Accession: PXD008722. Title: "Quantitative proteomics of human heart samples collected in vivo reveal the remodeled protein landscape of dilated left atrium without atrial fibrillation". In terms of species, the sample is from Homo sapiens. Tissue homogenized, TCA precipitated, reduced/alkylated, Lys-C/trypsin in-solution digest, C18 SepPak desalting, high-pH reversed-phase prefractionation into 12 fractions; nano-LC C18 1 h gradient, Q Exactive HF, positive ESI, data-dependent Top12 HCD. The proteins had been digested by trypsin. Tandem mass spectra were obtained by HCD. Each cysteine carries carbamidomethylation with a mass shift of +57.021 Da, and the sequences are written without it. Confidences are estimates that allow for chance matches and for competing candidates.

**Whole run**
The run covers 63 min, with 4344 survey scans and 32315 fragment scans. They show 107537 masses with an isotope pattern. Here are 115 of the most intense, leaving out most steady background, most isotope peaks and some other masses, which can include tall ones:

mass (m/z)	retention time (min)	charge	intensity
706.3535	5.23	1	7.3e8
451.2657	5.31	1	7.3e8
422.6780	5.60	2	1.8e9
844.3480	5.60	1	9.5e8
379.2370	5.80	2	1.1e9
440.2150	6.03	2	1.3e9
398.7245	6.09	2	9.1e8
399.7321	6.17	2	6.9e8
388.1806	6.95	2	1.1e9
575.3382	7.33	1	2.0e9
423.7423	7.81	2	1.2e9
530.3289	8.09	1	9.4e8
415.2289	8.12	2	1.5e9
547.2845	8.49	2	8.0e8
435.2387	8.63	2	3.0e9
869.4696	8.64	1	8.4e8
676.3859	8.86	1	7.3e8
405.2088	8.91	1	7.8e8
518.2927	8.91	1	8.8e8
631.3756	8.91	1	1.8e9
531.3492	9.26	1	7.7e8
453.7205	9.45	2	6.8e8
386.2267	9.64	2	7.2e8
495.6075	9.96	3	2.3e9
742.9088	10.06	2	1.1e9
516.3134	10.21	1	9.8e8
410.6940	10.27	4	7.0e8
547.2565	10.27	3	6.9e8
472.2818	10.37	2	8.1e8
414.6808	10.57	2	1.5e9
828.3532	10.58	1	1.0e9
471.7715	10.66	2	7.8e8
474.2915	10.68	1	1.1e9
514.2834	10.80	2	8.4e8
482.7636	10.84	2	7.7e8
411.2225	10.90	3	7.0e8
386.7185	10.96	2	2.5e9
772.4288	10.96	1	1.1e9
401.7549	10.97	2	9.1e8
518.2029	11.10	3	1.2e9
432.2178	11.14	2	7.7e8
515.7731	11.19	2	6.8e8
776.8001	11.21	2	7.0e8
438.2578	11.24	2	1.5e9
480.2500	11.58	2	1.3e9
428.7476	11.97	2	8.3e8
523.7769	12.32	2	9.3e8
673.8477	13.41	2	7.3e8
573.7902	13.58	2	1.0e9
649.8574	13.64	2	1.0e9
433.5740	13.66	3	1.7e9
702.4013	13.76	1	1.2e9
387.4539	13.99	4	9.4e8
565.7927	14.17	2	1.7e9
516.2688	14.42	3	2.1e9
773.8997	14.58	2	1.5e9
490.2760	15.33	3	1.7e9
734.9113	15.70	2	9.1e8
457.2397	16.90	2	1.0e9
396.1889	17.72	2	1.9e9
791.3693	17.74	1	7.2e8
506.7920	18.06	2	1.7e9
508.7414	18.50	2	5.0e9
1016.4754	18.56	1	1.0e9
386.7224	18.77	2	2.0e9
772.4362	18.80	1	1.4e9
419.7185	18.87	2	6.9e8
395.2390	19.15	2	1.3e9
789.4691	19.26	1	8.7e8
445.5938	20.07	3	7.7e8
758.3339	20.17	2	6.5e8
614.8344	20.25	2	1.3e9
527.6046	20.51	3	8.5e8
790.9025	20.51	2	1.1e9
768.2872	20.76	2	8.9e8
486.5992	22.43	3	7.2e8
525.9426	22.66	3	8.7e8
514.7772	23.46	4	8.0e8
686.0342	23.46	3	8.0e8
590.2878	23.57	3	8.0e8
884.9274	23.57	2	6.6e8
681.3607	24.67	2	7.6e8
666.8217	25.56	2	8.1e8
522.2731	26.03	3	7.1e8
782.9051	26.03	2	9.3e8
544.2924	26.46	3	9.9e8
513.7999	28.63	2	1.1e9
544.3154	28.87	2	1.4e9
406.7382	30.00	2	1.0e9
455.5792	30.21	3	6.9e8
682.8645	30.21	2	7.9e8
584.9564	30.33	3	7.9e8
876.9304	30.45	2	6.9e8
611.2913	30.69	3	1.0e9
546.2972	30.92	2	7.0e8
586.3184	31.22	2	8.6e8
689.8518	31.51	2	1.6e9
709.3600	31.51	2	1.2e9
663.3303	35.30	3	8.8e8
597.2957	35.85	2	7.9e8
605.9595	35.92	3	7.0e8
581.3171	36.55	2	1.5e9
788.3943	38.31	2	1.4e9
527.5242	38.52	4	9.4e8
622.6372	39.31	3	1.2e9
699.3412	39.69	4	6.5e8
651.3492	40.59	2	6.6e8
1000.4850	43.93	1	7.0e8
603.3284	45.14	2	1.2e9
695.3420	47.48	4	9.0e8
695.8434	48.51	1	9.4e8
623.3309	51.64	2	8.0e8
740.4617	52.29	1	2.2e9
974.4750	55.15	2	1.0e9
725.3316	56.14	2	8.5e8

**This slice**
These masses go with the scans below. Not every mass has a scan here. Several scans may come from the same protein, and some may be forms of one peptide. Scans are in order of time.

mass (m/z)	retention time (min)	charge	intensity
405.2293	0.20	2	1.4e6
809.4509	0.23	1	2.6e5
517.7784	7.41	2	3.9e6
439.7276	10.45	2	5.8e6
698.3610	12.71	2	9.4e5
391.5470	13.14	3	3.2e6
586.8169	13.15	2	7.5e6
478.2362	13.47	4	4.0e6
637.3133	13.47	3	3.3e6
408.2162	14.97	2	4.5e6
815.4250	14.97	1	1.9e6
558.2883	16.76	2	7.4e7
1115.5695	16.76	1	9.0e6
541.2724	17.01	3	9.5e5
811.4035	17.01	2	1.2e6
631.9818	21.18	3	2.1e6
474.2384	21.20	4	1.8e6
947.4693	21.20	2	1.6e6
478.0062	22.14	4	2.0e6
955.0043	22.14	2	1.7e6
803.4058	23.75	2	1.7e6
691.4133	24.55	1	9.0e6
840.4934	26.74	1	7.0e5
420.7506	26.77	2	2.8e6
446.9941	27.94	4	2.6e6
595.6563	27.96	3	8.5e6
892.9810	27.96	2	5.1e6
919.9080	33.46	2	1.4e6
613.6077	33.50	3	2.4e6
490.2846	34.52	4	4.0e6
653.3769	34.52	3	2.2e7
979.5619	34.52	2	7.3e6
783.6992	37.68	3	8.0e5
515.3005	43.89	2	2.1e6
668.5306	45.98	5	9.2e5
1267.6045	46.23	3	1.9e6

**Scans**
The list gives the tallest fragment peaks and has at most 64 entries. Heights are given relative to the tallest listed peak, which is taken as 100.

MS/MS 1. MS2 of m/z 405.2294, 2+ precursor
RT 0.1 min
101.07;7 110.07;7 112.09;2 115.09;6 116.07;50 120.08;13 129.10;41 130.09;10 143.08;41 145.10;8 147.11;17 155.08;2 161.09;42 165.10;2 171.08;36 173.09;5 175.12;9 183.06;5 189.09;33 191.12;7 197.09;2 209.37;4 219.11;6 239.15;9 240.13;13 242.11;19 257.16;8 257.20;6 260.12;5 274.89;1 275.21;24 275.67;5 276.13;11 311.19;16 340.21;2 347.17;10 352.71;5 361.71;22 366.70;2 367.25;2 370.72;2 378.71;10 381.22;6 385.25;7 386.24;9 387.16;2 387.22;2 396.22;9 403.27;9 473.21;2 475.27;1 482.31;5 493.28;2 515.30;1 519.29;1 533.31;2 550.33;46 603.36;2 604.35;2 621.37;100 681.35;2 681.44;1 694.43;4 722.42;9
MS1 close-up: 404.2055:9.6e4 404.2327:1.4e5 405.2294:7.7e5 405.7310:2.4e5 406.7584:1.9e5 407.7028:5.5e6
Peak assignments: 101.07 is imm Q | 120.08 is imm F | 129.10 is y1-H2O | 130.09 is y1-NH3 | 145.10 is int(TA-CO) | 147.11 is y1 | 155.08 is int(TA-H2O) | 161.09 is a2 | 171.08 is b2-H2O | 173.09 is int(TA) | 189.09 is b2 | 191.12 is int(AF-CO) | 219.11 is int(AF) | 242.11 is b3-H2O | 257.16 is int(QK) | 257.20 is y2-H2O | 260.12 is b3 | 275.21 is y2 | 275.67 is y4++ | 276.13 is int(FQ) | 311.19 is y5++ | 347.17 is int(AFQ) | 352.71 is y6-H2O++ | 361.71 is y6++ | 385.25 is y3-H2O | 386.24 is y3-NH3 | 396.22 is precursor-H2O++ | 403.27 is y3 | 475.27 is int(AFQK) | 533.31 is y4-NH3 | 550.33 is y4 | 604.35 is y5-NH3 | 621.37 is y5 | 722.42 is y6
Leading candidate: STAFQKK (near certain, 99%)
Protein: Myosin-binding protein C, cardiac-type (MYBPC3, Q14896)

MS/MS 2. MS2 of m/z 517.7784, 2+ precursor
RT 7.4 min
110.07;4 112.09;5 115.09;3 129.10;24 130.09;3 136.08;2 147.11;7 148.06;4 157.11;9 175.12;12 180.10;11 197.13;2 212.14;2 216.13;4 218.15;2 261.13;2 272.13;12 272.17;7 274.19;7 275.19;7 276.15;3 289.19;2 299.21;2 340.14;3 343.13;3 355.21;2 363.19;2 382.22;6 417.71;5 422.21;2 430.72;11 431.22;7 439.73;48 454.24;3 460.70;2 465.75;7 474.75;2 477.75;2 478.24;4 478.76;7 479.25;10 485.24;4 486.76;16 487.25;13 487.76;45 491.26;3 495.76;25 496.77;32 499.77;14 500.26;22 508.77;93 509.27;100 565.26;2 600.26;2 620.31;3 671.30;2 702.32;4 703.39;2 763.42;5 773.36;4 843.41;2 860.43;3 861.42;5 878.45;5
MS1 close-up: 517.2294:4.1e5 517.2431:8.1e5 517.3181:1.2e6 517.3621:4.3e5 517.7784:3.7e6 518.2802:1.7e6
Peak assignments: 112.09 is imm R-NH3 | 157.11 is y1-H2O | 175.12 is y1 | 272.13 is b2 | 272.17 is y2 | 355.21 is y3-H2O | 382.22 is y6++ | 422.21 is b7-NH3++ | 430.72 is b7++ | 431.22 is y7-NH3++ | 439.73 is y7++ | 508.77 is precursor-H2O++ | 509.27 is precursor-NH3++ | 763.42 is y6 | 843.41 is b7-NH3 | 860.43 is b7 | 861.42 is y7-NH3 | 878.45 is y7
Leading candidate: RDSFRTPR (very likely, 90%)
Protein: Myosin-binding protein C, cardiac-type (MYBPC3, Q14896)

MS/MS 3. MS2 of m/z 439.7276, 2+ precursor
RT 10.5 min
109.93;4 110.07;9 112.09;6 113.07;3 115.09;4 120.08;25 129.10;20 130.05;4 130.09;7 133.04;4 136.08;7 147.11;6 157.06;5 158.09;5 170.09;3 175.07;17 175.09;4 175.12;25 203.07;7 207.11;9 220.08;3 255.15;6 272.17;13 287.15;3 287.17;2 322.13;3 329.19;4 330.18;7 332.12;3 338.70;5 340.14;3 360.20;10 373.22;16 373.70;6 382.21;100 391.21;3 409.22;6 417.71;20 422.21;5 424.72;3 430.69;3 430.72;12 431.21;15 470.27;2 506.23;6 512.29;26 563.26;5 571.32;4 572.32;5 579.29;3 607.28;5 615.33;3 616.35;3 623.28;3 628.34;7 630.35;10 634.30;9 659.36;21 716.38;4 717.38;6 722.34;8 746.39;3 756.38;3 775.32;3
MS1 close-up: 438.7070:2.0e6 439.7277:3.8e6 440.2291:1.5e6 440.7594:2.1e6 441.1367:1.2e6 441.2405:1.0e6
Compared with scan 2, this peptide measures about 156.10 Da lighter. Recurring here: scan 2's y1, y2 and y6++.
Peak assignments: 112.09 is imm R-NH3 | 120.08 is imm F | 158.09 is y1-NH3 | 175.07 is a2 | 175.12 is y1 | 203.07 is b2 | 255.15 is y2-NH3 | 272.17 is y2 | 330.18 is y5-NH3++ | 332.12 is b3-H2O | 338.70 is y5++ | 373.22 is y3 | 373.70 is y6-NH3++ | 382.21 is y6++ | 391.21 is int(SFR) | 430.72 is precursor-H2O++ | 431.21 is precursor-NH3++ | 506.23 is b4 | 512.29 is y4-NH3 | 659.36 is y5-NH3 | 746.39 is y6-NH3
Leading candidate: DSFRTPR (likely, 75%)
Protein: Myosin-binding protein C, cardiac-type (MYBPC3, Q14896), if the peptide is right

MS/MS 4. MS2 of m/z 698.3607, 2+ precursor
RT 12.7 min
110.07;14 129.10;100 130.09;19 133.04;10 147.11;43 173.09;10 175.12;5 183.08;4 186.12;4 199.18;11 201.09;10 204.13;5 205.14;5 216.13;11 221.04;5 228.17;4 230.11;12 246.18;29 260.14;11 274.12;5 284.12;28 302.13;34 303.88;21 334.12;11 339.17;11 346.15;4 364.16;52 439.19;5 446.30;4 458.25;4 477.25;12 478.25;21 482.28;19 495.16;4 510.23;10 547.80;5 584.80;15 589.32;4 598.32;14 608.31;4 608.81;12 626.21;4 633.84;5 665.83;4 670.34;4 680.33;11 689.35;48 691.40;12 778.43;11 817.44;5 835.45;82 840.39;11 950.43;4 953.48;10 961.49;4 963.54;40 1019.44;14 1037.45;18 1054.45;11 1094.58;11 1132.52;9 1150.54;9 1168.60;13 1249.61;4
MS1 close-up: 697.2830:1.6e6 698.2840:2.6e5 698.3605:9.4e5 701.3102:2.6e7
Peak assignments: 129.10 is y1-H2O | 130.09 is y1-NH3 | 147.11 is y1 | 173.09 is a2 | 183.08 is b2-H2O | 186.12 is int(KG) | 201.09 is b2 | 228.17 is y2-H2O | 246.18 is y2 | 260.14 is int(MK) | 284.12 is b3-H2O | 302.13 is b3 | 446.30 is y4 | 482.28 is y10++ | 510.23 is b11-H2O++ | 547.80 is y11++ | 589.32 is y12-H2O++ | 598.32 is y12++ | 633.84 is y13++ | 689.35 is precursor-H2O++ | 691.40 is y7 | 778.43 is y8 | 817.44 is y9-H2O | 835.45 is y9 | 950.43 is b10 | 963.54 is y10 | 1019.44 is b11-H2O | 1037.45 is b11 | 1094.58 is y11 | 1132.52 is b12-H2O | 1150.54 is b12 | 1249.61 is b13
Leading candidate: EATMKGSSSASIVK (near certain, 99%)
Protein: Desmoglein-2 (DSG2, Q14126)

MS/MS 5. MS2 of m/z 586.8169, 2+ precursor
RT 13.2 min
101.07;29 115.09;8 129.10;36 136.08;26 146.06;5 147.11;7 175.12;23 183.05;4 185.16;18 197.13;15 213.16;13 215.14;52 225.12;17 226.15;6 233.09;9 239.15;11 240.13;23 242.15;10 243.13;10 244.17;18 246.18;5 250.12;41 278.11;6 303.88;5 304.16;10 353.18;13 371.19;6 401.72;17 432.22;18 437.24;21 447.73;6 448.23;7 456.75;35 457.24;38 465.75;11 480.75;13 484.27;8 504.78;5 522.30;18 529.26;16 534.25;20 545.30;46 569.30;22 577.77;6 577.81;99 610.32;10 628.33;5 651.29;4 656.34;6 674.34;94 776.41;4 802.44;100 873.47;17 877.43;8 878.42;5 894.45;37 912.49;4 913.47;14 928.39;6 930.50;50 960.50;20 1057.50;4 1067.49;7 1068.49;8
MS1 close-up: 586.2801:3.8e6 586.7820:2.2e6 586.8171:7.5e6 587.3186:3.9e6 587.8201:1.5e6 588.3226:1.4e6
Peak assignments: 101.07 is imm Q | 175.12 is y1 | 215.14 is a2 | 225.12 is b2-H2O | 242.15 is int(LQ) | 243.13 is b2 | 304.16 is y2 | 353.18 is b3-H2O | 371.19 is b3 | 401.72 is y6++ | 432.22 is y3 | 456.75 is y7-H2O++ | 457.24 is y7-NH3++ | 465.75 is y7++ | 522.30 is y8++ | 545.30 is y4 | 577.81 is precursor-H2O++ | 610.32 is b5-H2O | 628.33 is b5 | 656.34 is y5-H2O | 674.34 is y5 | 802.44 is y6 | 912.49 is y7-H2O | 913.47 is y7-NH3 | 930.50 is y7
Leading candidate: ELQKELQER (near certain, 99%)
Protein: eIF5-mimic protein 1 (BZW2, Q9Y6E2)

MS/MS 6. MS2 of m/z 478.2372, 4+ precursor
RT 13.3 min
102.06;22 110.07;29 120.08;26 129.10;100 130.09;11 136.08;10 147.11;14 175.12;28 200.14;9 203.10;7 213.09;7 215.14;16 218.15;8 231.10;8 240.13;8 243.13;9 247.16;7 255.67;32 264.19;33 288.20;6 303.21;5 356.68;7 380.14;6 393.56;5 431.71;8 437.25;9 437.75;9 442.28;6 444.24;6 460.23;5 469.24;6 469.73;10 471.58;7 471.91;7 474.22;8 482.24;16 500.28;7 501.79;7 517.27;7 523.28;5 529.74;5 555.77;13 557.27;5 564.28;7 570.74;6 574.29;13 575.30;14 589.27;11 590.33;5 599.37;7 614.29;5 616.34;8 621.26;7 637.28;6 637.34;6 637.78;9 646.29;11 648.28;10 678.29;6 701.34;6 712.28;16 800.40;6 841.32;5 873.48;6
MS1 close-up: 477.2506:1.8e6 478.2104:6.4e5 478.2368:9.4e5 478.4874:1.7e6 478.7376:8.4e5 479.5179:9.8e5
Peak assignments: 102.06 is imm E | 110.07 is imm H | 129.10 is b2++ | 136.08 is imm Y | 175.12 is y1 | 442.28 is b4 | 500.28 is y4-CH4SO | 564.28 is y4 | 570.74 is y8++ | 589.27 is y9-CH4SO++ | 621.26 is y9++ | 637.34 is y5-CH4SO | 646.29 is y10-CH4SO++ | 678.29 is y10++ | 701.34 is y5 | 800.40 is y6-CH4SO
Leading candidate: KKNAINTEM(ox)YHEIM(ox)R (near certain, 99%)
Protein: Enoyl-CoA delta isomerase 2 (ECI2, O75521)

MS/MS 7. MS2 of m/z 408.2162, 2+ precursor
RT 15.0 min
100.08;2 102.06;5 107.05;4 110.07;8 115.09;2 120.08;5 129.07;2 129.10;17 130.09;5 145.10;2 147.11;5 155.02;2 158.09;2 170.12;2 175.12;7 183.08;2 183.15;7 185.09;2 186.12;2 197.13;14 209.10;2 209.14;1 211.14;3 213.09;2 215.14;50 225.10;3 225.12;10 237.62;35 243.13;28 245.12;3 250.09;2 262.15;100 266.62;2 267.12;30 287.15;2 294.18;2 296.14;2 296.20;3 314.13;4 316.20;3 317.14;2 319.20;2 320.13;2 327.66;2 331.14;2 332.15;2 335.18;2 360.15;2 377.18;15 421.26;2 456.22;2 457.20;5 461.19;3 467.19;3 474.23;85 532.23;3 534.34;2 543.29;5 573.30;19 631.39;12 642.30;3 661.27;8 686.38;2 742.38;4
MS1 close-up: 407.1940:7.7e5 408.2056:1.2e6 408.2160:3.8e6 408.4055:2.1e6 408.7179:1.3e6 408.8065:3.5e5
Peak assignments: 102.06 is a1 | 158.09 is y1-NH3 | 175.12 is y1 | 185.09 is int(PD-CO) | 197.13 is int(VP) | 213.09 is int(PD) | 215.14 is a2 | 225.12 is b2-H2O | 237.62 is y4++ | 243.13 is b2 | 245.12 is y2-NH3 | 262.15 is y2 | 287.15 is y5++ | 335.18 is y6-NH3++ | 360.15 is y3-NH3 | 377.18 is y3 | 456.22 is y4-H2O | 457.20 is y4-NH3 | 474.23 is y4 | 573.30 is y5 | 686.38 is y6
Leading candidate: ELVPDSR (near certain, 99%)
Protein: Myosin-binding protein C, cardiac-type (MYBPC3, Q14896)

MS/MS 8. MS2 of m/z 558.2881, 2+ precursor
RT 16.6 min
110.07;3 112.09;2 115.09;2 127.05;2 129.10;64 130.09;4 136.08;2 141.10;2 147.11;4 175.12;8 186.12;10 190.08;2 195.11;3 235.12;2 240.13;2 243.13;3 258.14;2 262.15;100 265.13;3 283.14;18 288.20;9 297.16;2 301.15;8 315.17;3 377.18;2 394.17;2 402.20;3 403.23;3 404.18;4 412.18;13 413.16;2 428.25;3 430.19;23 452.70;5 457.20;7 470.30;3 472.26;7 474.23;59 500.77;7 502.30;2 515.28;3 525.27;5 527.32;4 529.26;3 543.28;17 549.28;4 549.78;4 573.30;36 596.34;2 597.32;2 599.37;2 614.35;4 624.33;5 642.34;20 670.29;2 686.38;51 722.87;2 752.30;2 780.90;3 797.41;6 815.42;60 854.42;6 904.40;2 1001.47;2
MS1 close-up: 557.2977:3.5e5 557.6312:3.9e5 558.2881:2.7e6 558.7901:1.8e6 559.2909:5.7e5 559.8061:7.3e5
Against scan 7, this peptide measures about 300.14 Da heavier. Recurring here: scan 7's y1, y2, y3, y4, y5 and y6. Moved by the same mass: that scan's b2 to 543.28 (b5 here).
Peak assignments: 112.09 is imm R-NH3 | 175.12 is y1 | 186.12 is int(GK) | 240.13 is int(KE-H2O) | 243.13 is int(EL) | 258.14 is int(KE) | 262.15 is y2 | 283.14 is b3-H2O | 297.16 is int(GKE-H2O) | 301.15 is b3 | 315.17 is int(GKE) | 377.18 is y3 | 402.20 is a4 | 412.18 is b4-H2O | 413.16 is b4-NH3 | 428.25 is int(GKEL) | 430.19 is b4 | 457.20 is y4-NH3 | 470.30 is int(KELV) | 472.26 is y8++ | 474.23 is y4 | 500.77 is y9++ | 515.28 is a5 | 525.27 is b5-H2O | 543.28 is b5 | 549.28 is precursor-H2O++ | 549.78 is precursor-NH3++ | 573.30 is y5 | 614.35 is a6 | 624.33 is b6-H2O | 642.34 is b6 | 686.38 is y6 | 797.41 is y7-H2O | 815.42 is y7 | 854.42 is b8
Leading candidate: N(deam)GKELVPDSR (near certain, 99%)
Protein: Myosin-binding protein C, cardiac-type (MYBPC3, Q14896)

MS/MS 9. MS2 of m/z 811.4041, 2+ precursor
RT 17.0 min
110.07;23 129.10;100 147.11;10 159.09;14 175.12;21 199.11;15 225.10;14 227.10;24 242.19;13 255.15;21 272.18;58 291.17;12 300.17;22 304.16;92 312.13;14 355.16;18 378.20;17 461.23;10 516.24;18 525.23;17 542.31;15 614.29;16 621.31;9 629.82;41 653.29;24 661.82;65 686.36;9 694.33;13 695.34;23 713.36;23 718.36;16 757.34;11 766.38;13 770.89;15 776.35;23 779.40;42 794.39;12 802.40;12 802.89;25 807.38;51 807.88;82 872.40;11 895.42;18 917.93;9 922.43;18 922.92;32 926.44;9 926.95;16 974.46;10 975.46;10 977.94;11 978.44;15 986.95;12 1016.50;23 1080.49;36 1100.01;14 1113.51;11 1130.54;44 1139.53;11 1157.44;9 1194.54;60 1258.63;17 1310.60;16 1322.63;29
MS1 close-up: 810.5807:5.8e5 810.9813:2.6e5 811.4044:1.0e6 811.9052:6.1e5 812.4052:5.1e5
Peak assignments: 129.10 is y1-H2O | 147.11 is y1 | 159.09 is imm W | 272.18 is a2 | 291.17 is y3 | 300.17 is b2 | 378.20 is y4 | 461.23 is y5-CH4SO | 525.23 is y5 | 542.31 is b4 | 614.29 is b10-NH3++ | 629.82 is y12-CH4SO++ | 653.29 is y6 | 661.82 is y12++ | 686.36 is y13-CH4SO++ | 718.36 is y13++ | 766.38 is y7 | 779.40 is precursor-CH4SO++ | 802.40 is precursor-H2O++ | 802.89 is precursor-NH3++ | 895.42 is y8 | 1016.50 is y10-CH4SO | 1080.49 is y10 | 1130.54 is y11-CH4SO | 1194.54 is y11 | 1258.63 is y12-CH4SO | 1322.63 is y12
Leading candidate: WLKNGQEIQM(ox)SGSK (near certain, 99%)
Protein: Myosin-binding protein C, cardiac-type (MYBPC3, Q14896)

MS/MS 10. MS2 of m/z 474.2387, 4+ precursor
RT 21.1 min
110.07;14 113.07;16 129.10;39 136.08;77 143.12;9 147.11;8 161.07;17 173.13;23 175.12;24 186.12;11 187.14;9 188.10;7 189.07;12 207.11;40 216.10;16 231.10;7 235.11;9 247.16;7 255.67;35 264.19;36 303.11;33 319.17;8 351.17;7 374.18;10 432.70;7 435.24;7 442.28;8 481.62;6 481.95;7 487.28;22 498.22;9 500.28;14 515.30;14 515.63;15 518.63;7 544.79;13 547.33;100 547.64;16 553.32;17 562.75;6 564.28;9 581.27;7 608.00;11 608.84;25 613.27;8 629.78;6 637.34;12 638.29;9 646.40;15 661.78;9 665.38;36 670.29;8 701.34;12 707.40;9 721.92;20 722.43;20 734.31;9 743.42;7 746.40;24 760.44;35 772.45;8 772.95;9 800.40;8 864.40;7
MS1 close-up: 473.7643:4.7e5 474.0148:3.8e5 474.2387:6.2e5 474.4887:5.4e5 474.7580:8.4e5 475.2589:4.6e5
Relative to scan 6, this peptide measures about 15.99 Da lighter. The peaks in common include that scan's b2++, b4, y1, y4 and y5. Moved by the same mass, divided by the ion's charge: scan 6's y8++ to 562.75, y9++ to 613.27, y10++ to 670.29.
Peak assignments: 110.07 is imm H | 129.10 is b2++ | 136.08 is imm Y | 175.12 is y1 | 186.12 is b3++ | 319.17 is y5-CH4SO++ | 351.17 is y5++ | 432.70 is y6++ | 435.24 is y3 | 442.28 is b4 | 498.22 is y7++ | 500.28 is y4-CH4SO | 562.75 is y8++ | 564.28 is y4 | 581.27 is y9-CH4SO++ | 613.27 is y9++ | 637.34 is y5-CH4SO | 638.29 is y10-CH4SO++ | 661.78 is y10-NH3++ | 670.29 is y10++ | 701.34 is y5 | 800.40 is y6-CH4SO | 864.40 is y6
Leading candidate: KKNAINTEMYHEIM(ox)R (near certain, 99%)
Protein: Enoyl-CoA delta isomerase 2 (ECI2, O75521)

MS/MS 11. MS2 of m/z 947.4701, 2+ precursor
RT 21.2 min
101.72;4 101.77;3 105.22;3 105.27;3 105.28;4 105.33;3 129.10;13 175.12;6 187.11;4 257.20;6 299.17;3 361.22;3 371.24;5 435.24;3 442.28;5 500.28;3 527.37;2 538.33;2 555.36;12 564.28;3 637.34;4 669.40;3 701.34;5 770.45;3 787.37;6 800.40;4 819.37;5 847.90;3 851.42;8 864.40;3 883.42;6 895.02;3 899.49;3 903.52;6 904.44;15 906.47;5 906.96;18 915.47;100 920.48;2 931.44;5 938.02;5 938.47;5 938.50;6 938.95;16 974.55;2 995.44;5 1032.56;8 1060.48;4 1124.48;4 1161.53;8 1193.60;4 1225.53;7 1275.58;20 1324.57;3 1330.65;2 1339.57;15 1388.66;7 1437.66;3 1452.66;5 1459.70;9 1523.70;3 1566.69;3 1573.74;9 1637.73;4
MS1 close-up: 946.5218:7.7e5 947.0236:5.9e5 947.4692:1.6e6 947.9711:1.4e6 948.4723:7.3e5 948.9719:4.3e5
The same neutral mass as scan 10, in a different charge state and at about the same time. Shared peaks include scan 10's b4, y1, y3, y4, y5 and y6.
Peak assignments: 175.12 is y1 | 257.20 is b2 | 299.17 is int(NAI) | 371.24 is b3 | 435.24 is y3 | 442.28 is b4 | 500.28 is y4-CH4SO | 527.37 is a5 | 538.33 is b5-NH3 | 555.36 is b5 | 564.28 is y4 | 637.34 is y5-CH4SO | 669.40 is b6 | 701.34 is y5 | 770.45 is b7 | 787.37 is y13-CH4SO++ | 800.40 is y6-CH4SO | 819.37 is y13++ | 851.42 is y14-CH4SO++ | 864.40 is y6 | 883.42 is y14++ | 899.49 is b8 | 915.47 is precursor-CH4SO++ | 931.44 is y7-CH4SO | 938.47 is precursor-H2O++ | 938.95 is precursor-NH3++ | 995.44 is y7 | 1060.48 is y8-CH4SO | 1124.48 is y8 | 1161.53 is y9-CH4SO | 1193.60 is b10 | 1225.53 is y9 | 1275.58 is y10-CH4SO | 1330.65 is b11 | 1339.57 is y10 | 1388.66 is y11-CH4SO | 1452.66 is y11 | 1459.70 is b12 | 1523.70 is y12 | 1573.74 is y13-CH4SO | 1637.73 is y13
Leading candidate: KKNAINTEMYHEIM(ox)R (near certain, 99%)
Protein: Enoyl-CoA delta isomerase 2 (ECI2, O75521)

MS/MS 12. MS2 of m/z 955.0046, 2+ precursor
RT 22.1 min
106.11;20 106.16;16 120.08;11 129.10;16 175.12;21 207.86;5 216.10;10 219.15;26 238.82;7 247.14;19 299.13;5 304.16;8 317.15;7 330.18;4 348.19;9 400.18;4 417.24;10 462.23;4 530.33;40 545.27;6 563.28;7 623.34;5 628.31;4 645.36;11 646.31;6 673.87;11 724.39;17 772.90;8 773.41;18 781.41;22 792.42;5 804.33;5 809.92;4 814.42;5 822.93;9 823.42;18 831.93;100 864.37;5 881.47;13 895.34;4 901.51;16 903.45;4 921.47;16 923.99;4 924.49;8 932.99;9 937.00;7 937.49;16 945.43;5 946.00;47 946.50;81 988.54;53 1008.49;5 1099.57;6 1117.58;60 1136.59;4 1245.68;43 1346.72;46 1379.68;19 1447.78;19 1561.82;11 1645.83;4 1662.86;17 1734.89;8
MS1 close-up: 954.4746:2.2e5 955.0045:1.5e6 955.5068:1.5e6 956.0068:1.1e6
Peak assignments: 120.08 is imm F | 175.12 is y1 | 216.10 is int(TN) | 219.15 is a2 | 247.14 is b2 | 299.13 is int(TNT-H2O) | 304.16 is y2 | 317.15 is int(TNT) | 330.18 is b3-H2O | 348.19 is b3 | 417.24 is y3 | 462.23 is b4 | 530.33 is y4 | 545.27 is b5-H2O | 563.28 is b5 | 623.34 is y10++ | 645.36 is y5 | 646.31 is b6-H2O | 673.87 is y11++ | 724.39 is y12++ | 772.90 is y13-NH3++ | 773.41 is y6 | 781.41 is y13++ | 792.42 is b7 | 822.93 is y14-H2O++ | 823.42 is y14-NH3++ | 831.93 is y14++ | 881.47 is y15++ | 901.51 is y7 | 903.45 is b8-H2O | 921.47 is b8 | 946.00 is precursor-H2O++ | 946.50 is precursor-NH3++ | 988.54 is y8 | 1008.49 is b9 | 1099.57 is y9-H2O | 1117.58 is y9 | 1136.59 is b10 | 1245.68 is y10 | 1346.72 is y11 | 1379.68 is b12 | 1447.78 is y12 | 1561.82 is y13 | 1645.83 is y14-NH3 | 1662.86 is y14 | 1734.89 is b15
Leading candidate: FVTNTTKESKQDLLER (near certain, 99%)
Protein: Haloacid dehalogenase-like hydrolase domain-containing protein 2 (HDHD2, Q9H0R4)

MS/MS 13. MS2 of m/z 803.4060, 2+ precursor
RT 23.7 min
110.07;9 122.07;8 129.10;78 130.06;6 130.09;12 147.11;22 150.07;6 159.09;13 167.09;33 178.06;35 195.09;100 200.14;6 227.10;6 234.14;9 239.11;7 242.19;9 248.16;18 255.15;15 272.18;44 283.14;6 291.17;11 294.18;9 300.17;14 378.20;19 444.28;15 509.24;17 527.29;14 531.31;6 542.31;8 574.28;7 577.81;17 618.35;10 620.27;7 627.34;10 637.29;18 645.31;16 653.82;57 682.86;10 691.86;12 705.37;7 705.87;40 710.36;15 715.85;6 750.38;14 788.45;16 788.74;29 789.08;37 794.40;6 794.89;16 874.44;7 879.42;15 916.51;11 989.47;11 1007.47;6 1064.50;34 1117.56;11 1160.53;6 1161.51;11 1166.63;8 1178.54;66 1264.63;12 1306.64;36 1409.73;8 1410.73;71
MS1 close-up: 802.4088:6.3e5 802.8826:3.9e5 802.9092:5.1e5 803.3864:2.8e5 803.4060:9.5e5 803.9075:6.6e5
Relative to scan 9, this peptide measures about 16.00 Da lighter. Recurring here: scan 9's b2, b4, y1, y3 and y4. Moved by the same mass: that scan's y5 to 509.24, y6 to 637.29, y7 to 750.38, y8 to 879.42, y10 to 1064.50.
Peak assignments: 129.10 is y1-H2O | 130.09 is y1-NH3 | 147.11 is y1 | 159.09 is imm W | 234.14 is y2 | 242.19 is int(LK) | 272.18 is a2 | 291.17 is y3 | 300.17 is b2 | 378.20 is y4 | 509.24 is y5 | 542.31 is b4 | 620.27 is y6-NH3 | 637.29 is y6 | 645.31 is y12-NH3++ | 653.82 is y12++ | 710.36 is y13++ | 750.38 is y7 | 794.40 is precursor-H2O++ | 794.89 is precursor-NH3++ | 879.42 is y8 | 989.47 is y9-H2O | 1007.47 is y9 | 1064.50 is y10 | 1160.53 is y11-H2O | 1161.51 is y11-NH3 | 1178.54 is y11 | 1306.64 is y12
Leading candidate: WLKNGQEIQMSGSK (near certain, 99%)
Protein: Myosin-binding protein C, cardiac-type (MYBPC3, Q14896)

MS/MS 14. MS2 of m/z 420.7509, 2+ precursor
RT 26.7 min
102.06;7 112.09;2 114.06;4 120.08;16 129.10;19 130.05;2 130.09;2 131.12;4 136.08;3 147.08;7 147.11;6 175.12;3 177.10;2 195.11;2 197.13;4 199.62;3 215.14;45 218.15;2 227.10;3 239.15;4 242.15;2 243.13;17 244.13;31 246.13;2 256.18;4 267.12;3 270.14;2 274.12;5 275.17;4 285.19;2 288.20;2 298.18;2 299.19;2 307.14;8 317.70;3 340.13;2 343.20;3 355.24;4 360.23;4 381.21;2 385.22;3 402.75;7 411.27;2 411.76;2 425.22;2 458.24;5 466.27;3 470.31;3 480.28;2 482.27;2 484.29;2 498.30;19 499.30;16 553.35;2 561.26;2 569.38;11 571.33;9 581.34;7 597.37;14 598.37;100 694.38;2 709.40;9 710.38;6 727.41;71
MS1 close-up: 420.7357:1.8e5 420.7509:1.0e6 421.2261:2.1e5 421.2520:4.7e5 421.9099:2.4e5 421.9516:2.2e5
Peak assignments: 102.06 is imm E | 112.09 is imm R-NH3 | 130.05 is y1-NH3 | 147.08 is y1 | 197.13 is int(VP) | 215.14 is a2 | 227.10 is y2-NH3 | 243.13 is b2 | 244.13 is y2 | 256.18 is int(VR) | 299.19 is b5++ | 343.20 is y3 | 355.24 is int(VRV) | 385.22 is int(EVR) | 470.31 is a4 | 482.27 is y4-NH3 | 484.29 is int(EVRV) | 498.30 is b4 | 499.30 is y4 | 569.38 is a5 | 581.34 is y5-NH3 | 597.37 is b5 | 598.37 is y5 | 709.40 is y6-H2O | 710.38 is y6-NH3 | 727.41 is y6
Leading candidate: LEVRVPQ (near certain, 99%)
Protein: Myosin-binding protein C, cardiac-type (MYBPC3, Q14896) (or a close relative)

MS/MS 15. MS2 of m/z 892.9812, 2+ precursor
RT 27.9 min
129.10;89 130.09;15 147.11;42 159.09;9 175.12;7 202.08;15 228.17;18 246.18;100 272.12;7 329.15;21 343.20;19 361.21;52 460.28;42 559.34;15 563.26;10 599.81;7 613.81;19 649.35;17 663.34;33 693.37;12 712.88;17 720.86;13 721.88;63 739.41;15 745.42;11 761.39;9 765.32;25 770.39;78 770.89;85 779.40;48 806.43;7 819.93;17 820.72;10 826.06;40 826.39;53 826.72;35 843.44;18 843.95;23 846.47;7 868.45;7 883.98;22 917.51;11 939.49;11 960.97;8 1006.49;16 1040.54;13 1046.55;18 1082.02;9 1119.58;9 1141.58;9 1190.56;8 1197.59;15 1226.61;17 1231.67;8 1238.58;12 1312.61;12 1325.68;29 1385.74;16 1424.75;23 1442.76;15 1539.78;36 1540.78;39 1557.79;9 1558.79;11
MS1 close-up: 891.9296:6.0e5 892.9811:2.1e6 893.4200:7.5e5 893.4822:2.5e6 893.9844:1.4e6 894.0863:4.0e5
Peak assignments: 129.10 is y1-H2O | 130.09 is y1-NH3 | 147.11 is y1 | 159.09 is imm W | 228.17 is b2 | 246.18 is y2 | 343.20 is b3 | 361.21 is y3 | 460.28 is y4 | 559.34 is y5 | 613.81 is b12++ | 663.34 is b13++ | 693.37 is y13++ | 712.88 is b14++ | 721.88 is y14++ | 739.41 is b8 | 745.42 is y6 | 761.39 is b15-H2O++ | 770.39 is b15++ | 770.89 is b15++ isotope | 779.40 is y15++ | 819.93 is b16++ | 843.44 is y16++ | 843.95 is y16++ isotope | 846.47 is y7 | 868.45 is b9 | 883.98 is precursor-H2O++ | 917.51 is y8 | 939.49 is b10 | 1040.54 is b11 | 1046.55 is y9 | 1226.61 is b12 | 1231.67 is y11 | 1325.68 is b13 | 1385.74 is y13 | 1424.75 is b14 | 1442.76 is y14 | 1539.78 is b15 | 1540.78 is b15 isotope | 1557.79 is y15 | 1558.79 is y15 isotope
Leading candidate: VKDGPGGKEATWVVDVK (near certain, 99%)
Protein: Sterol carrier protein 2 (SCP2, P22307)

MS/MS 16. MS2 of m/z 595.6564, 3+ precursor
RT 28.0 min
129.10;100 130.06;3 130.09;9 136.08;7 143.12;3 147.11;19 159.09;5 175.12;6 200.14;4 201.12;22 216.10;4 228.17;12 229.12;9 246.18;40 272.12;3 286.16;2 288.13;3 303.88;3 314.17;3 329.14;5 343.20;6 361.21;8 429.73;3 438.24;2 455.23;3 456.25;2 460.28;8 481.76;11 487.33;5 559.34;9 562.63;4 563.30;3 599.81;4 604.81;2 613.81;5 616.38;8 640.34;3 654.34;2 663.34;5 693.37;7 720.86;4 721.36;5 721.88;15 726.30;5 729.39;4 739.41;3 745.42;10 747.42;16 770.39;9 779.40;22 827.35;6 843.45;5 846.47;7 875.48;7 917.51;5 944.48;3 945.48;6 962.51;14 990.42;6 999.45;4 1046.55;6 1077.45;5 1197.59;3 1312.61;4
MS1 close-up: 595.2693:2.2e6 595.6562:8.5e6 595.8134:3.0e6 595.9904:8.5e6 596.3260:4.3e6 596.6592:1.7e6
The same neutral mass as scan 15, in a different charge state and at about the same time. The peaks in common include that scan's y6, y7, y8, y9, y13++, y14++, y15++ and y16++.
Peak assignments: 129.10 is y1-H2O | 130.09 is y1-NH3 | 147.11 is y1 | 159.09 is imm W | 228.17 is b2 | 246.18 is y2 | 286.16 is int(WV) | 288.13 is int(TW) | 314.17 is int(VVD) | 343.20 is b3 | 361.21 is y3 | 460.28 is y4 | 559.34 is y5 | 562.63 is y16+++ | 604.81 is b12-H2O++ | 613.81 is b12++ | 654.34 is b13-H2O++ | 663.34 is b13++ | 693.37 is y13++ | 721.88 is y14++ | 739.41 is b8 | 745.42 is y6 | 770.39 is b15++ | 779.40 is y15++ | 843.45 is y16++ | 846.47 is y7 | 917.51 is y8 | 1046.55 is y9
Leading candidate: VKDGPGGKEATWVVDVK (near certain, 99%)
Protein: Sterol carrier protein 2 (SCP2, P22307)

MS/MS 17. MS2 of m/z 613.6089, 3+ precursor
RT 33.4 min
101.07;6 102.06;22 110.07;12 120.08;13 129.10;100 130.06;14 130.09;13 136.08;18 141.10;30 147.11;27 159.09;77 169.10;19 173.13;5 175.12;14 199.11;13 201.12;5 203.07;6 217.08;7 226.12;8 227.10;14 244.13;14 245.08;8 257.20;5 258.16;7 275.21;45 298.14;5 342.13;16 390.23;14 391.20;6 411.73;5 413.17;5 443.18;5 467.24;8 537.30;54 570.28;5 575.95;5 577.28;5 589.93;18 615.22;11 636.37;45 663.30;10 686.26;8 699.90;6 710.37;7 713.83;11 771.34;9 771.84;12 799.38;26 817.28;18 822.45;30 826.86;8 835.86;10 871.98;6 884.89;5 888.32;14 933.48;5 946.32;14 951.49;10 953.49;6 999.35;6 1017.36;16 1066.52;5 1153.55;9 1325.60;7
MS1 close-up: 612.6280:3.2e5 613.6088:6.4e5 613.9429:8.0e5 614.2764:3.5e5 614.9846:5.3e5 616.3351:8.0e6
Peak assignments: 102.06 is imm E | 120.08 is imm F | 129.10 is y1-H2O | 130.09 is y1-NH3 | 141.10 is a2 | 147.11 is y1 | 159.09 is imm W | 169.10 is b2 | 199.11 is int(PE-CO) | 203.07 is int(DS) | 217.08 is int(DT) | 227.10 is int(PE) | 244.13 is int(DK) | 245.08 is int(ED) | 257.20 is y2-H2O | 275.21 is y2 | 298.14 is b3 | 342.13 is int(PED) | 390.23 is y3 | 391.20 is int(FDK) | 411.73 is y6++ | 413.17 is b4 | 443.18 is int(PEDT) | 467.24 is y7-H2O++ | 537.30 is y4 | 577.28 is y9++ | 589.93 is y15+++ | 615.22 is int(PEDTGD) | 636.37 is y5 | 663.30 is y11++ | 686.26 is b7 | 713.83 is y12++ | 771.34 is y13++ | 771.84 is y13++ isotope | 822.45 is y6 | 826.86 is y14-H2O++ | 835.86 is y14++ | 888.32 is b9 | 933.48 is y7-H2O | 951.49 is y7 | 999.35 is b10-H2O | 1017.36 is b10 | 1066.52 is y8 | 1153.55 is y9 | 1325.60 is y11
Leading candidate: APEDTGDSDEWVFDKK (near certain, 99%)
Protein: Myosin-binding protein C, cardiac-type (MYBPC3, Q14896)

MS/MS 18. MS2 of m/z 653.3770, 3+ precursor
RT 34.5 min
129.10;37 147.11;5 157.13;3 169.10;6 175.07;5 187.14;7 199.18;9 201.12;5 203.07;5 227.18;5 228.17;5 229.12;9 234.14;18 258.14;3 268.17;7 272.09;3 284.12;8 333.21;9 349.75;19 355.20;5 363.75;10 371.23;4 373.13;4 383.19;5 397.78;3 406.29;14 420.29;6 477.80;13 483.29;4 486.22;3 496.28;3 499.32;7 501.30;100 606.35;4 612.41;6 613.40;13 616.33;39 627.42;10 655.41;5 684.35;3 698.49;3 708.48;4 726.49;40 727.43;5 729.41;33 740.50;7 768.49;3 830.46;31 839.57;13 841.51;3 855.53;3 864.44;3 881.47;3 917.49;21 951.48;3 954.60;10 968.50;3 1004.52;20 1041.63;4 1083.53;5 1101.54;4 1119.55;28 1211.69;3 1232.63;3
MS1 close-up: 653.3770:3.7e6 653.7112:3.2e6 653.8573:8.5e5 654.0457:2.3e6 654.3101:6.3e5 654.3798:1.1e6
Peak assignments: 129.10 is y1-H2O | 147.11 is y1 | 169.10 is int(PA) | 175.07 is int(SS) | 199.18 is int(LL-CO) | 201.12 is int(SL) | 203.07 is int(DS) | 227.18 is int(LL) | 228.17 is b2 | 229.12 is int(ID) | 234.14 is y2 | 258.14 is int(GSL) | 268.17 is int(PAV) | 284.12 is int(DPA) | 333.21 is y3 | 355.20 is int(PAVS) | 363.75 is b7++ | 371.23 is int(GSLL) | 383.19 is int(DPAV) | 420.29 is b8++ | 477.80 is b9++ | 483.29 is b5-NH3 | 501.30 is y5 | 606.35 is b12-H2O++ | 613.40 is b6 | 616.33 is y6 | 698.49 is a7 | 708.48 is b7-H2O | 726.49 is b7 | 729.41 is y7 | 830.46 is y8 | 839.57 is b8 | 917.49 is y9 | 954.60 is b9 | 1004.52 is y10 | 1041.63 is b10 | 1101.54 is y11-H2O | 1119.55 is y11 | 1211.69 is b12-H2O | 1232.63 is y12
Leading candidate: VKKGSLLIDSSTIDPAVSK (near certain, 99%)
Protein: 3-hydroxyisobutyrate dehydrogenase, mitochondrial (HIBADH, P31937)

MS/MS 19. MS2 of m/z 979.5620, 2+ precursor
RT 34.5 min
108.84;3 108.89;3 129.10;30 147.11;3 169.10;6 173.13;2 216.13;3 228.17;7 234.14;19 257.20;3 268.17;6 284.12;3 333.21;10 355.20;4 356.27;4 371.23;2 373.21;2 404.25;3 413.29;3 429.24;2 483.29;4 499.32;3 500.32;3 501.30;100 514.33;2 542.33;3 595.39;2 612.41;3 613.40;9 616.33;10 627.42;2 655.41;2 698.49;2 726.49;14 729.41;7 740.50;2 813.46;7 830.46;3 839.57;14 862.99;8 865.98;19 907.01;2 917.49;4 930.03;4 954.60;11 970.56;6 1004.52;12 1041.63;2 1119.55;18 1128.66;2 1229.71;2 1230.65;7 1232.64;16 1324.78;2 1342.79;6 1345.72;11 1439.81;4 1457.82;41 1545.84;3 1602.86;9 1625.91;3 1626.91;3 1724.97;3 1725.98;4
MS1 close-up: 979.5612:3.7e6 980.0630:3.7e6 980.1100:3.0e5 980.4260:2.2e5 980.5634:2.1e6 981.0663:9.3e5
The same neutral mass as scan 18, at another charge and at about the same time. Recurring here: scan 18's y5, y6, y7, y8, y9, y10, y11 and y12.
Peak assignments: 129.10 is y1-H2O | 147.11 is y1 | 169.10 is int(PA) | 216.13 is y2-H2O | 228.17 is b2 | 234.14 is y2 | 257.20 is int(KK) | 268.17 is int(PAV) | 284.12 is int(DPA) | 333.21 is y3 | 355.20 is int(PAVS) | 356.27 is b3 | 371.23 is int(GSLL) | 404.25 is y4 | 413.29 is b4 | 483.29 is b5-NH3 | 500.32 is b5 | 501.30 is y5 | 595.39 is b6-H2O | 613.40 is b6 | 616.33 is y6 | 698.49 is a7 | 726.49 is b7 | 729.41 is y7 | 813.46 is b16++ | 830.46 is y8 | 839.57 is b8 | 862.99 is b17++ | 865.98 is y17++ | 917.49 is y9 | 930.03 is y18++ | 954.60 is b9 | 970.56 is precursor-H2O++ | 1004.52 is y10 | 1041.63 is b10 | 1119.55 is y11 | 1128.66 is b11 | 1229.71 is b12 | 1232.64 is y12 | 1324.78 is b13-H2O | 1342.79 is b13 | 1345.72 is y13 | 1439.81 is b14-H2O | 1457.82 is b14 | 1545.84 is y15 | 1602.86 is y16 | 1625.91 is b16 | 1626.91 is b16 isotope | 1724.97 is b17 | 1725.98 is b17 isotope
Leading candidate: VKKGSLLIDSSTIDPAVSK (near certain, 99%)
Protein: 3-hydroxyisobutyrate dehydrogenase, mitochondrial (HIBADH, P31937)

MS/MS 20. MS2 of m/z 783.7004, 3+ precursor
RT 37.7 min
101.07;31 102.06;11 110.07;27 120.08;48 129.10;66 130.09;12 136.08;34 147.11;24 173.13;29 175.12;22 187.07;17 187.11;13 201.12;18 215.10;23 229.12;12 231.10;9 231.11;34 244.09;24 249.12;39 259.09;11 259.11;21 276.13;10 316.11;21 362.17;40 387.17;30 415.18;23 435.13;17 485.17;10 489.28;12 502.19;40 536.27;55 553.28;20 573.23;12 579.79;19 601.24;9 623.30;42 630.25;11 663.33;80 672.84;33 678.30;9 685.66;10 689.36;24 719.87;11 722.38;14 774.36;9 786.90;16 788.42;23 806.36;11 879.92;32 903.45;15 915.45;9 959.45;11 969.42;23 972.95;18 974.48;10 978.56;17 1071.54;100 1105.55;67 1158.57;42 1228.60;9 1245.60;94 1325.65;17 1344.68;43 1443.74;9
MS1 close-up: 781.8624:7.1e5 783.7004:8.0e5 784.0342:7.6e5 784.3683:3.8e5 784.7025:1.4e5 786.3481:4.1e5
Peak assignments: 101.07 is imm Q | 102.06 is a1 | 120.08 is imm F | 175.12 is y1 | 187.07 is int(DA) | 187.11 is int(VS) | 201.12 is int(Q(deam)V-CO) | 215.10 is int(DV) | 229.12 is int(Q(deam)V) | 231.10 is int(EQ(deam)-CO) | 244.09 is int(QD) | 249.12 is a2 | 259.09 is int(EQ(deam)) | 259.11 is b2-H2O | 276.13 is int(FQ) | 316.11 is int(GEQ(deam)) | 387.17 is b3-H2O | 415.18 is int(GEQ(deam)V) | 489.28 is y4 | 502.19 is b4-H2O | 536.27 is y10++ | 573.23 is b5-H2O | 579.79 is y11++ | 623.30 is y12++ | 630.25 is b6-H2O | 672.84 is y13++ | 689.36 is y6 | 722.38 is y14++ | 786.90 is y15++ | 788.42 is y7 | 879.92 is y17++ | 903.45 is y8 | 915.45 is y18++ | 972.95 is y19++ | 974.48 is y9 | 1071.54 is y10 | 1158.57 is y11 | 1245.60 is y12 | 1344.68 is y13 | 1443.74 is y14
Leading candidate: EFQDAGEQ(deam)VVSSPADVAEKADR (near certain, 99%)
Protein: 3-hydroxyisobutyrate dehydrogenase, mitochondrial (HIBADH, P31937)

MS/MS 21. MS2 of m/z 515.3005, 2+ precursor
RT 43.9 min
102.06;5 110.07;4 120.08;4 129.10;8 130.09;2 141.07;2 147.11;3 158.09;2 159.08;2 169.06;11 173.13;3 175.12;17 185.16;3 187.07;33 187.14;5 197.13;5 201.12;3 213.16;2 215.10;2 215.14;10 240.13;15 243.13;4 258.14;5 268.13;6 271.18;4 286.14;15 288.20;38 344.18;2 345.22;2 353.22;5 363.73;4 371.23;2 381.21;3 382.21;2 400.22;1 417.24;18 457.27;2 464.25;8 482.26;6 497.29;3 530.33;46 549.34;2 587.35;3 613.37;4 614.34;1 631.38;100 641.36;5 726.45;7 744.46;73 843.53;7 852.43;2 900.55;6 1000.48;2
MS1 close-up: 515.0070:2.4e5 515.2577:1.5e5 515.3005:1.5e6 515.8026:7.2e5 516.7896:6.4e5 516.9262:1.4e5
Peak assignments: 102.06 is a1 | 158.09 is y1-NH3 | 159.08 is a2 | 169.06 is b2-H2O | 175.12 is y1 | 185.16 is int(VL-CO) | 187.07 is b2 | 187.14 is int(LT-CO) | 197.13 is int(LT-H2O) | 213.16 is int(VL) | 215.14 is int(LT) | 243.13 is int(LE) | 258.14 is a3 | 268.13 is b3-H2O | 271.18 is y2-NH3 | 286.14 is b3 | 288.20 is y2 | 344.18 is int(TLE) | 363.73 is y6-H2O++ | 371.23 is int(GVLT) | 381.21 is b4-H2O | 400.22 is y3-NH3 | 417.24 is y3 | 457.27 is int(LTLE) | 482.26 is b5-H2O | 530.33 is y4 | 614.34 is y5-NH3 | 631.38 is y5 | 726.45 is y6-H2O | 744.46 is y6 | 843.53 is y7 | 900.55 is y8
Leading candidate: Q(deam)GVLTLEIR (near certain, 99%)
Protein: Myosin-binding protein C, cardiac-type (MYBPC3, Q14896)

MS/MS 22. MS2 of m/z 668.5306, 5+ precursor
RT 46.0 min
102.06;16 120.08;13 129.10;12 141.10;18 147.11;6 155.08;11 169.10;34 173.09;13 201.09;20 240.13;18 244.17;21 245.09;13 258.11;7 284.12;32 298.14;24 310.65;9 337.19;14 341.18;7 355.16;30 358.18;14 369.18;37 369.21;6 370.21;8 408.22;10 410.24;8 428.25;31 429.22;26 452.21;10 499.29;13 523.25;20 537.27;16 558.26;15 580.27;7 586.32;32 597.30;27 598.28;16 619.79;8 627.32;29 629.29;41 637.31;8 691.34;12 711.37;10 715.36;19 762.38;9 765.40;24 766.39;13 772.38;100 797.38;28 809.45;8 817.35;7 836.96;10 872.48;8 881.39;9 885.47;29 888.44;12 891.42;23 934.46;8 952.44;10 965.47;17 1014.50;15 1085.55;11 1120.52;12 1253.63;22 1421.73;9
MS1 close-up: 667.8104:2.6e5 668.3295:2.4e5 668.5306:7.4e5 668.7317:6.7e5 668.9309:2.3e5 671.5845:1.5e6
Peak assignments: 102.06 is imm E | 129.10 is y1-H2O | 141.10 is int(AP-CO) | 147.11 is y1 | 155.08 is int(PG) | 169.10 is int(AP) | 173.09 is a2 | 201.09 is b2 | 240.13 is int(APA) | 244.17 is y2 | 245.09 is int(PM(ox)) | 258.11 is int(GEA) | 284.12 is int(PGE) | 298.14 is b3 | 337.19 is int(APAP) | 355.16 is int(APGE) | 358.18 is int(PM(ox)L) | 369.18 is int(APAE) | 408.22 is int(PAPAA) | 410.24 is y4-H2O | 428.25 is y4 | 429.22 is int(PM(ox)LA) | 452.21 is int(PGEAP) | 499.29 is y5 | 523.25 is int(PGEAPA) | 537.27 is int(PAPAEA) | 558.26 is b5 | 586.32 is y6 | 597.30 is int(PM(ox)LAPA) | 627.32 is y13++ | 629.29 is b6 | 711.37 is y15++ | 715.36 is y7 | 772.38 is y8 | 797.38 is b8 | 885.47 is y9 | 888.44 is y19++ | 965.47 is b10 | 1014.50 is y10 | 1085.55 is y11 | 1253.63 is y13 | 1421.73 is y15
Leading candidate: AEPM(ox)LAPAPAPAEATGAPGEAPAPAAELGESAPSPK with an M+1 precursor (very likely, 95%)
Protein: Myosin-binding protein C, cardiac-type (MYBPC3, Q14896)

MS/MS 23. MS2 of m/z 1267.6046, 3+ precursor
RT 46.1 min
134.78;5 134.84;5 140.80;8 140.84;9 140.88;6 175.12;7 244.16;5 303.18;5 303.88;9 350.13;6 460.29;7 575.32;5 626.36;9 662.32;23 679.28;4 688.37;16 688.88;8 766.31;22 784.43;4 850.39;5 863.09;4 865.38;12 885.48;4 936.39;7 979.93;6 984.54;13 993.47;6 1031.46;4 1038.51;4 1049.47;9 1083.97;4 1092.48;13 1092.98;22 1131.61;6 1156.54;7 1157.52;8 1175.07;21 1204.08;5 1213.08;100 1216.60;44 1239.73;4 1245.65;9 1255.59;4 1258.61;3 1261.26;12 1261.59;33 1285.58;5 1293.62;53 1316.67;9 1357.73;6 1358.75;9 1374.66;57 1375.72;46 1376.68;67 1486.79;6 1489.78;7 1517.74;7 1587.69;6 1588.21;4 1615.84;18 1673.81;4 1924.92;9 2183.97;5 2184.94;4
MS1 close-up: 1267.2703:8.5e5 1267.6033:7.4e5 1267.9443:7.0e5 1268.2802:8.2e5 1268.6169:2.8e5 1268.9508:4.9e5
Peak assignments: 175.12 is y1 | 303.18 is y2 | 626.36 is b6 | 679.28 is y5 | 766.31 is y6 | 784.43 is b8 | 850.39 is y14++ | 865.38 is y7 | 885.48 is b9 | 984.54 is b10 | 993.47 is y8 | 1083.97 is y18-NH3++ | 1092.48 is y18++ | 1092.98 is y18++ isotope | 1131.61 is b11 | 1156.54 is y9 | 1245.65 is b12 | 1261.26 is precursor-NH3+++ | 1261.59 is precursor-NH3+++ isotope | 1285.58 is y10 | 1358.75 is b13 | 1486.79 is b14 | 1615.84 is b15 | 2183.97 is y18
Leading candidate: RLLGADSATVFNIQEPEEETANQEYKVSSCEQR with an M+2 precursor (near certain, 98%)
Protein: Palladin (PALLD, Q8WX93)

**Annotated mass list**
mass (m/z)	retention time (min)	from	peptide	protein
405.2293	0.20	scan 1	STAFQKK	MYBPC3
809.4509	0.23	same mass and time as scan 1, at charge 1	STAFQKK	MYBPC3
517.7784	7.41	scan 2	RDSFRTPR	MYBPC3
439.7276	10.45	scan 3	DSFRTPR (uncertain)	MYBPC3, if the peptide is right
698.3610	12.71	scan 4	EATMKGSSSASIVK	DSG2
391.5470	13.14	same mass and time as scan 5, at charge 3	ELQKELQER	BZW2
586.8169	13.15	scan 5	ELQKELQER	BZW2
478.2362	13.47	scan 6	KKNAINTEM(ox)YHEIM(ox)R	ECI2
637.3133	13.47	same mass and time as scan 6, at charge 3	KKNAINTEM(ox)YHEIM(ox)R	ECI2
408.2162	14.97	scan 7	ELVPDSR	MYBPC3
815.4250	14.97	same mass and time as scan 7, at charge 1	ELVPDSR	MYBPC3
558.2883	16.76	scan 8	N(deam)GKELVPDSR	MYBPC3
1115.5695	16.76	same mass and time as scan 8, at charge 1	N(deam)GKELVPDSR	MYBPC3
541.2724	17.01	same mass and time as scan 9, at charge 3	WLKNGQEIQM(ox)SGSK	MYBPC3
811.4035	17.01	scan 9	WLKNGQEIQM(ox)SGSK	MYBPC3
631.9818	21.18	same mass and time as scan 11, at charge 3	KKNAINTEMYHEIM(ox)R	ECI2
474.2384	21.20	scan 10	KKNAINTEMYHEIM(ox)R	ECI2
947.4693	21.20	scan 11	KKNAINTEMYHEIM(ox)R	ECI2
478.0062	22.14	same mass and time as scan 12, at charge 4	FVTNTTKESKQDLLER	HDHD2
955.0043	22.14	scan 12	FVTNTTKESKQDLLER	HDHD2
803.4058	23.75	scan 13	WLKNGQEIQMSGSK	MYBPC3
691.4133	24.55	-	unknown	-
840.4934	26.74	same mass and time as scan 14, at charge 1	LEVRVPQ	MYBPC3 (or a close relative)
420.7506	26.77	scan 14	LEVRVPQ	MYBPC3 (or a close relative)
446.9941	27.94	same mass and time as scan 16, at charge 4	VKDGPGGKEATWVVDVK	SCP2
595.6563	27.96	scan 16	VKDGPGGKEATWVVDVK	SCP2
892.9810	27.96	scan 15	VKDGPGGKEATWVVDVK	SCP2
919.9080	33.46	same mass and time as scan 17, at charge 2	APEDTGDSDEWVFDKK	MYBPC3
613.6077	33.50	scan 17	APEDTGDSDEWVFDKK	MYBPC3
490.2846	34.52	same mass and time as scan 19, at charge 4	VKKGSLLIDSSTIDPAVSK	HIBADH
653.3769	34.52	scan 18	VKKGSLLIDSSTIDPAVSK	HIBADH
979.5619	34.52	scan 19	VKKGSLLIDSSTIDPAVSK	HIBADH
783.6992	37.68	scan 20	EFQDAGEQ(deam)VVSSPADVAEKADR	HIBADH
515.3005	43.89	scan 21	Q(deam)GVLTLEIR	MYBPC3
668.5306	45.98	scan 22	AEPM(ox)LAPAPAPAEATGAPGEAPAPAAELGESAPSPK with an M+1 precursor	MYBPC3
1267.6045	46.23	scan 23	RLLGADSATVFNIQEPEEETANQEYKVSSCEQR with an M+2 precursor	PALLD

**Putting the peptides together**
- Scans 1, 2, 7, 8, 9, 13, 14, 17, 21 and 22: 9 peptides of Myosin-binding protein C, cardiac-type (MYBPC3, Q14896). These scans cover residues 100-135, 302-309, 362-368, 396-409, 580-589, 701-716, 1233-1241 and 1268-1274 of its 1274 residues. 1 of the peptides could also come from a close relative. Scan 3 may belong here too.
- Scans 18, 19 and 20: 2 peptides of 3-hydroxyisobutyrate dehydrogenase, mitochondrial (HIBADH, P31937). These scans cover residues 77-98 and 123-141 of its 336 residues.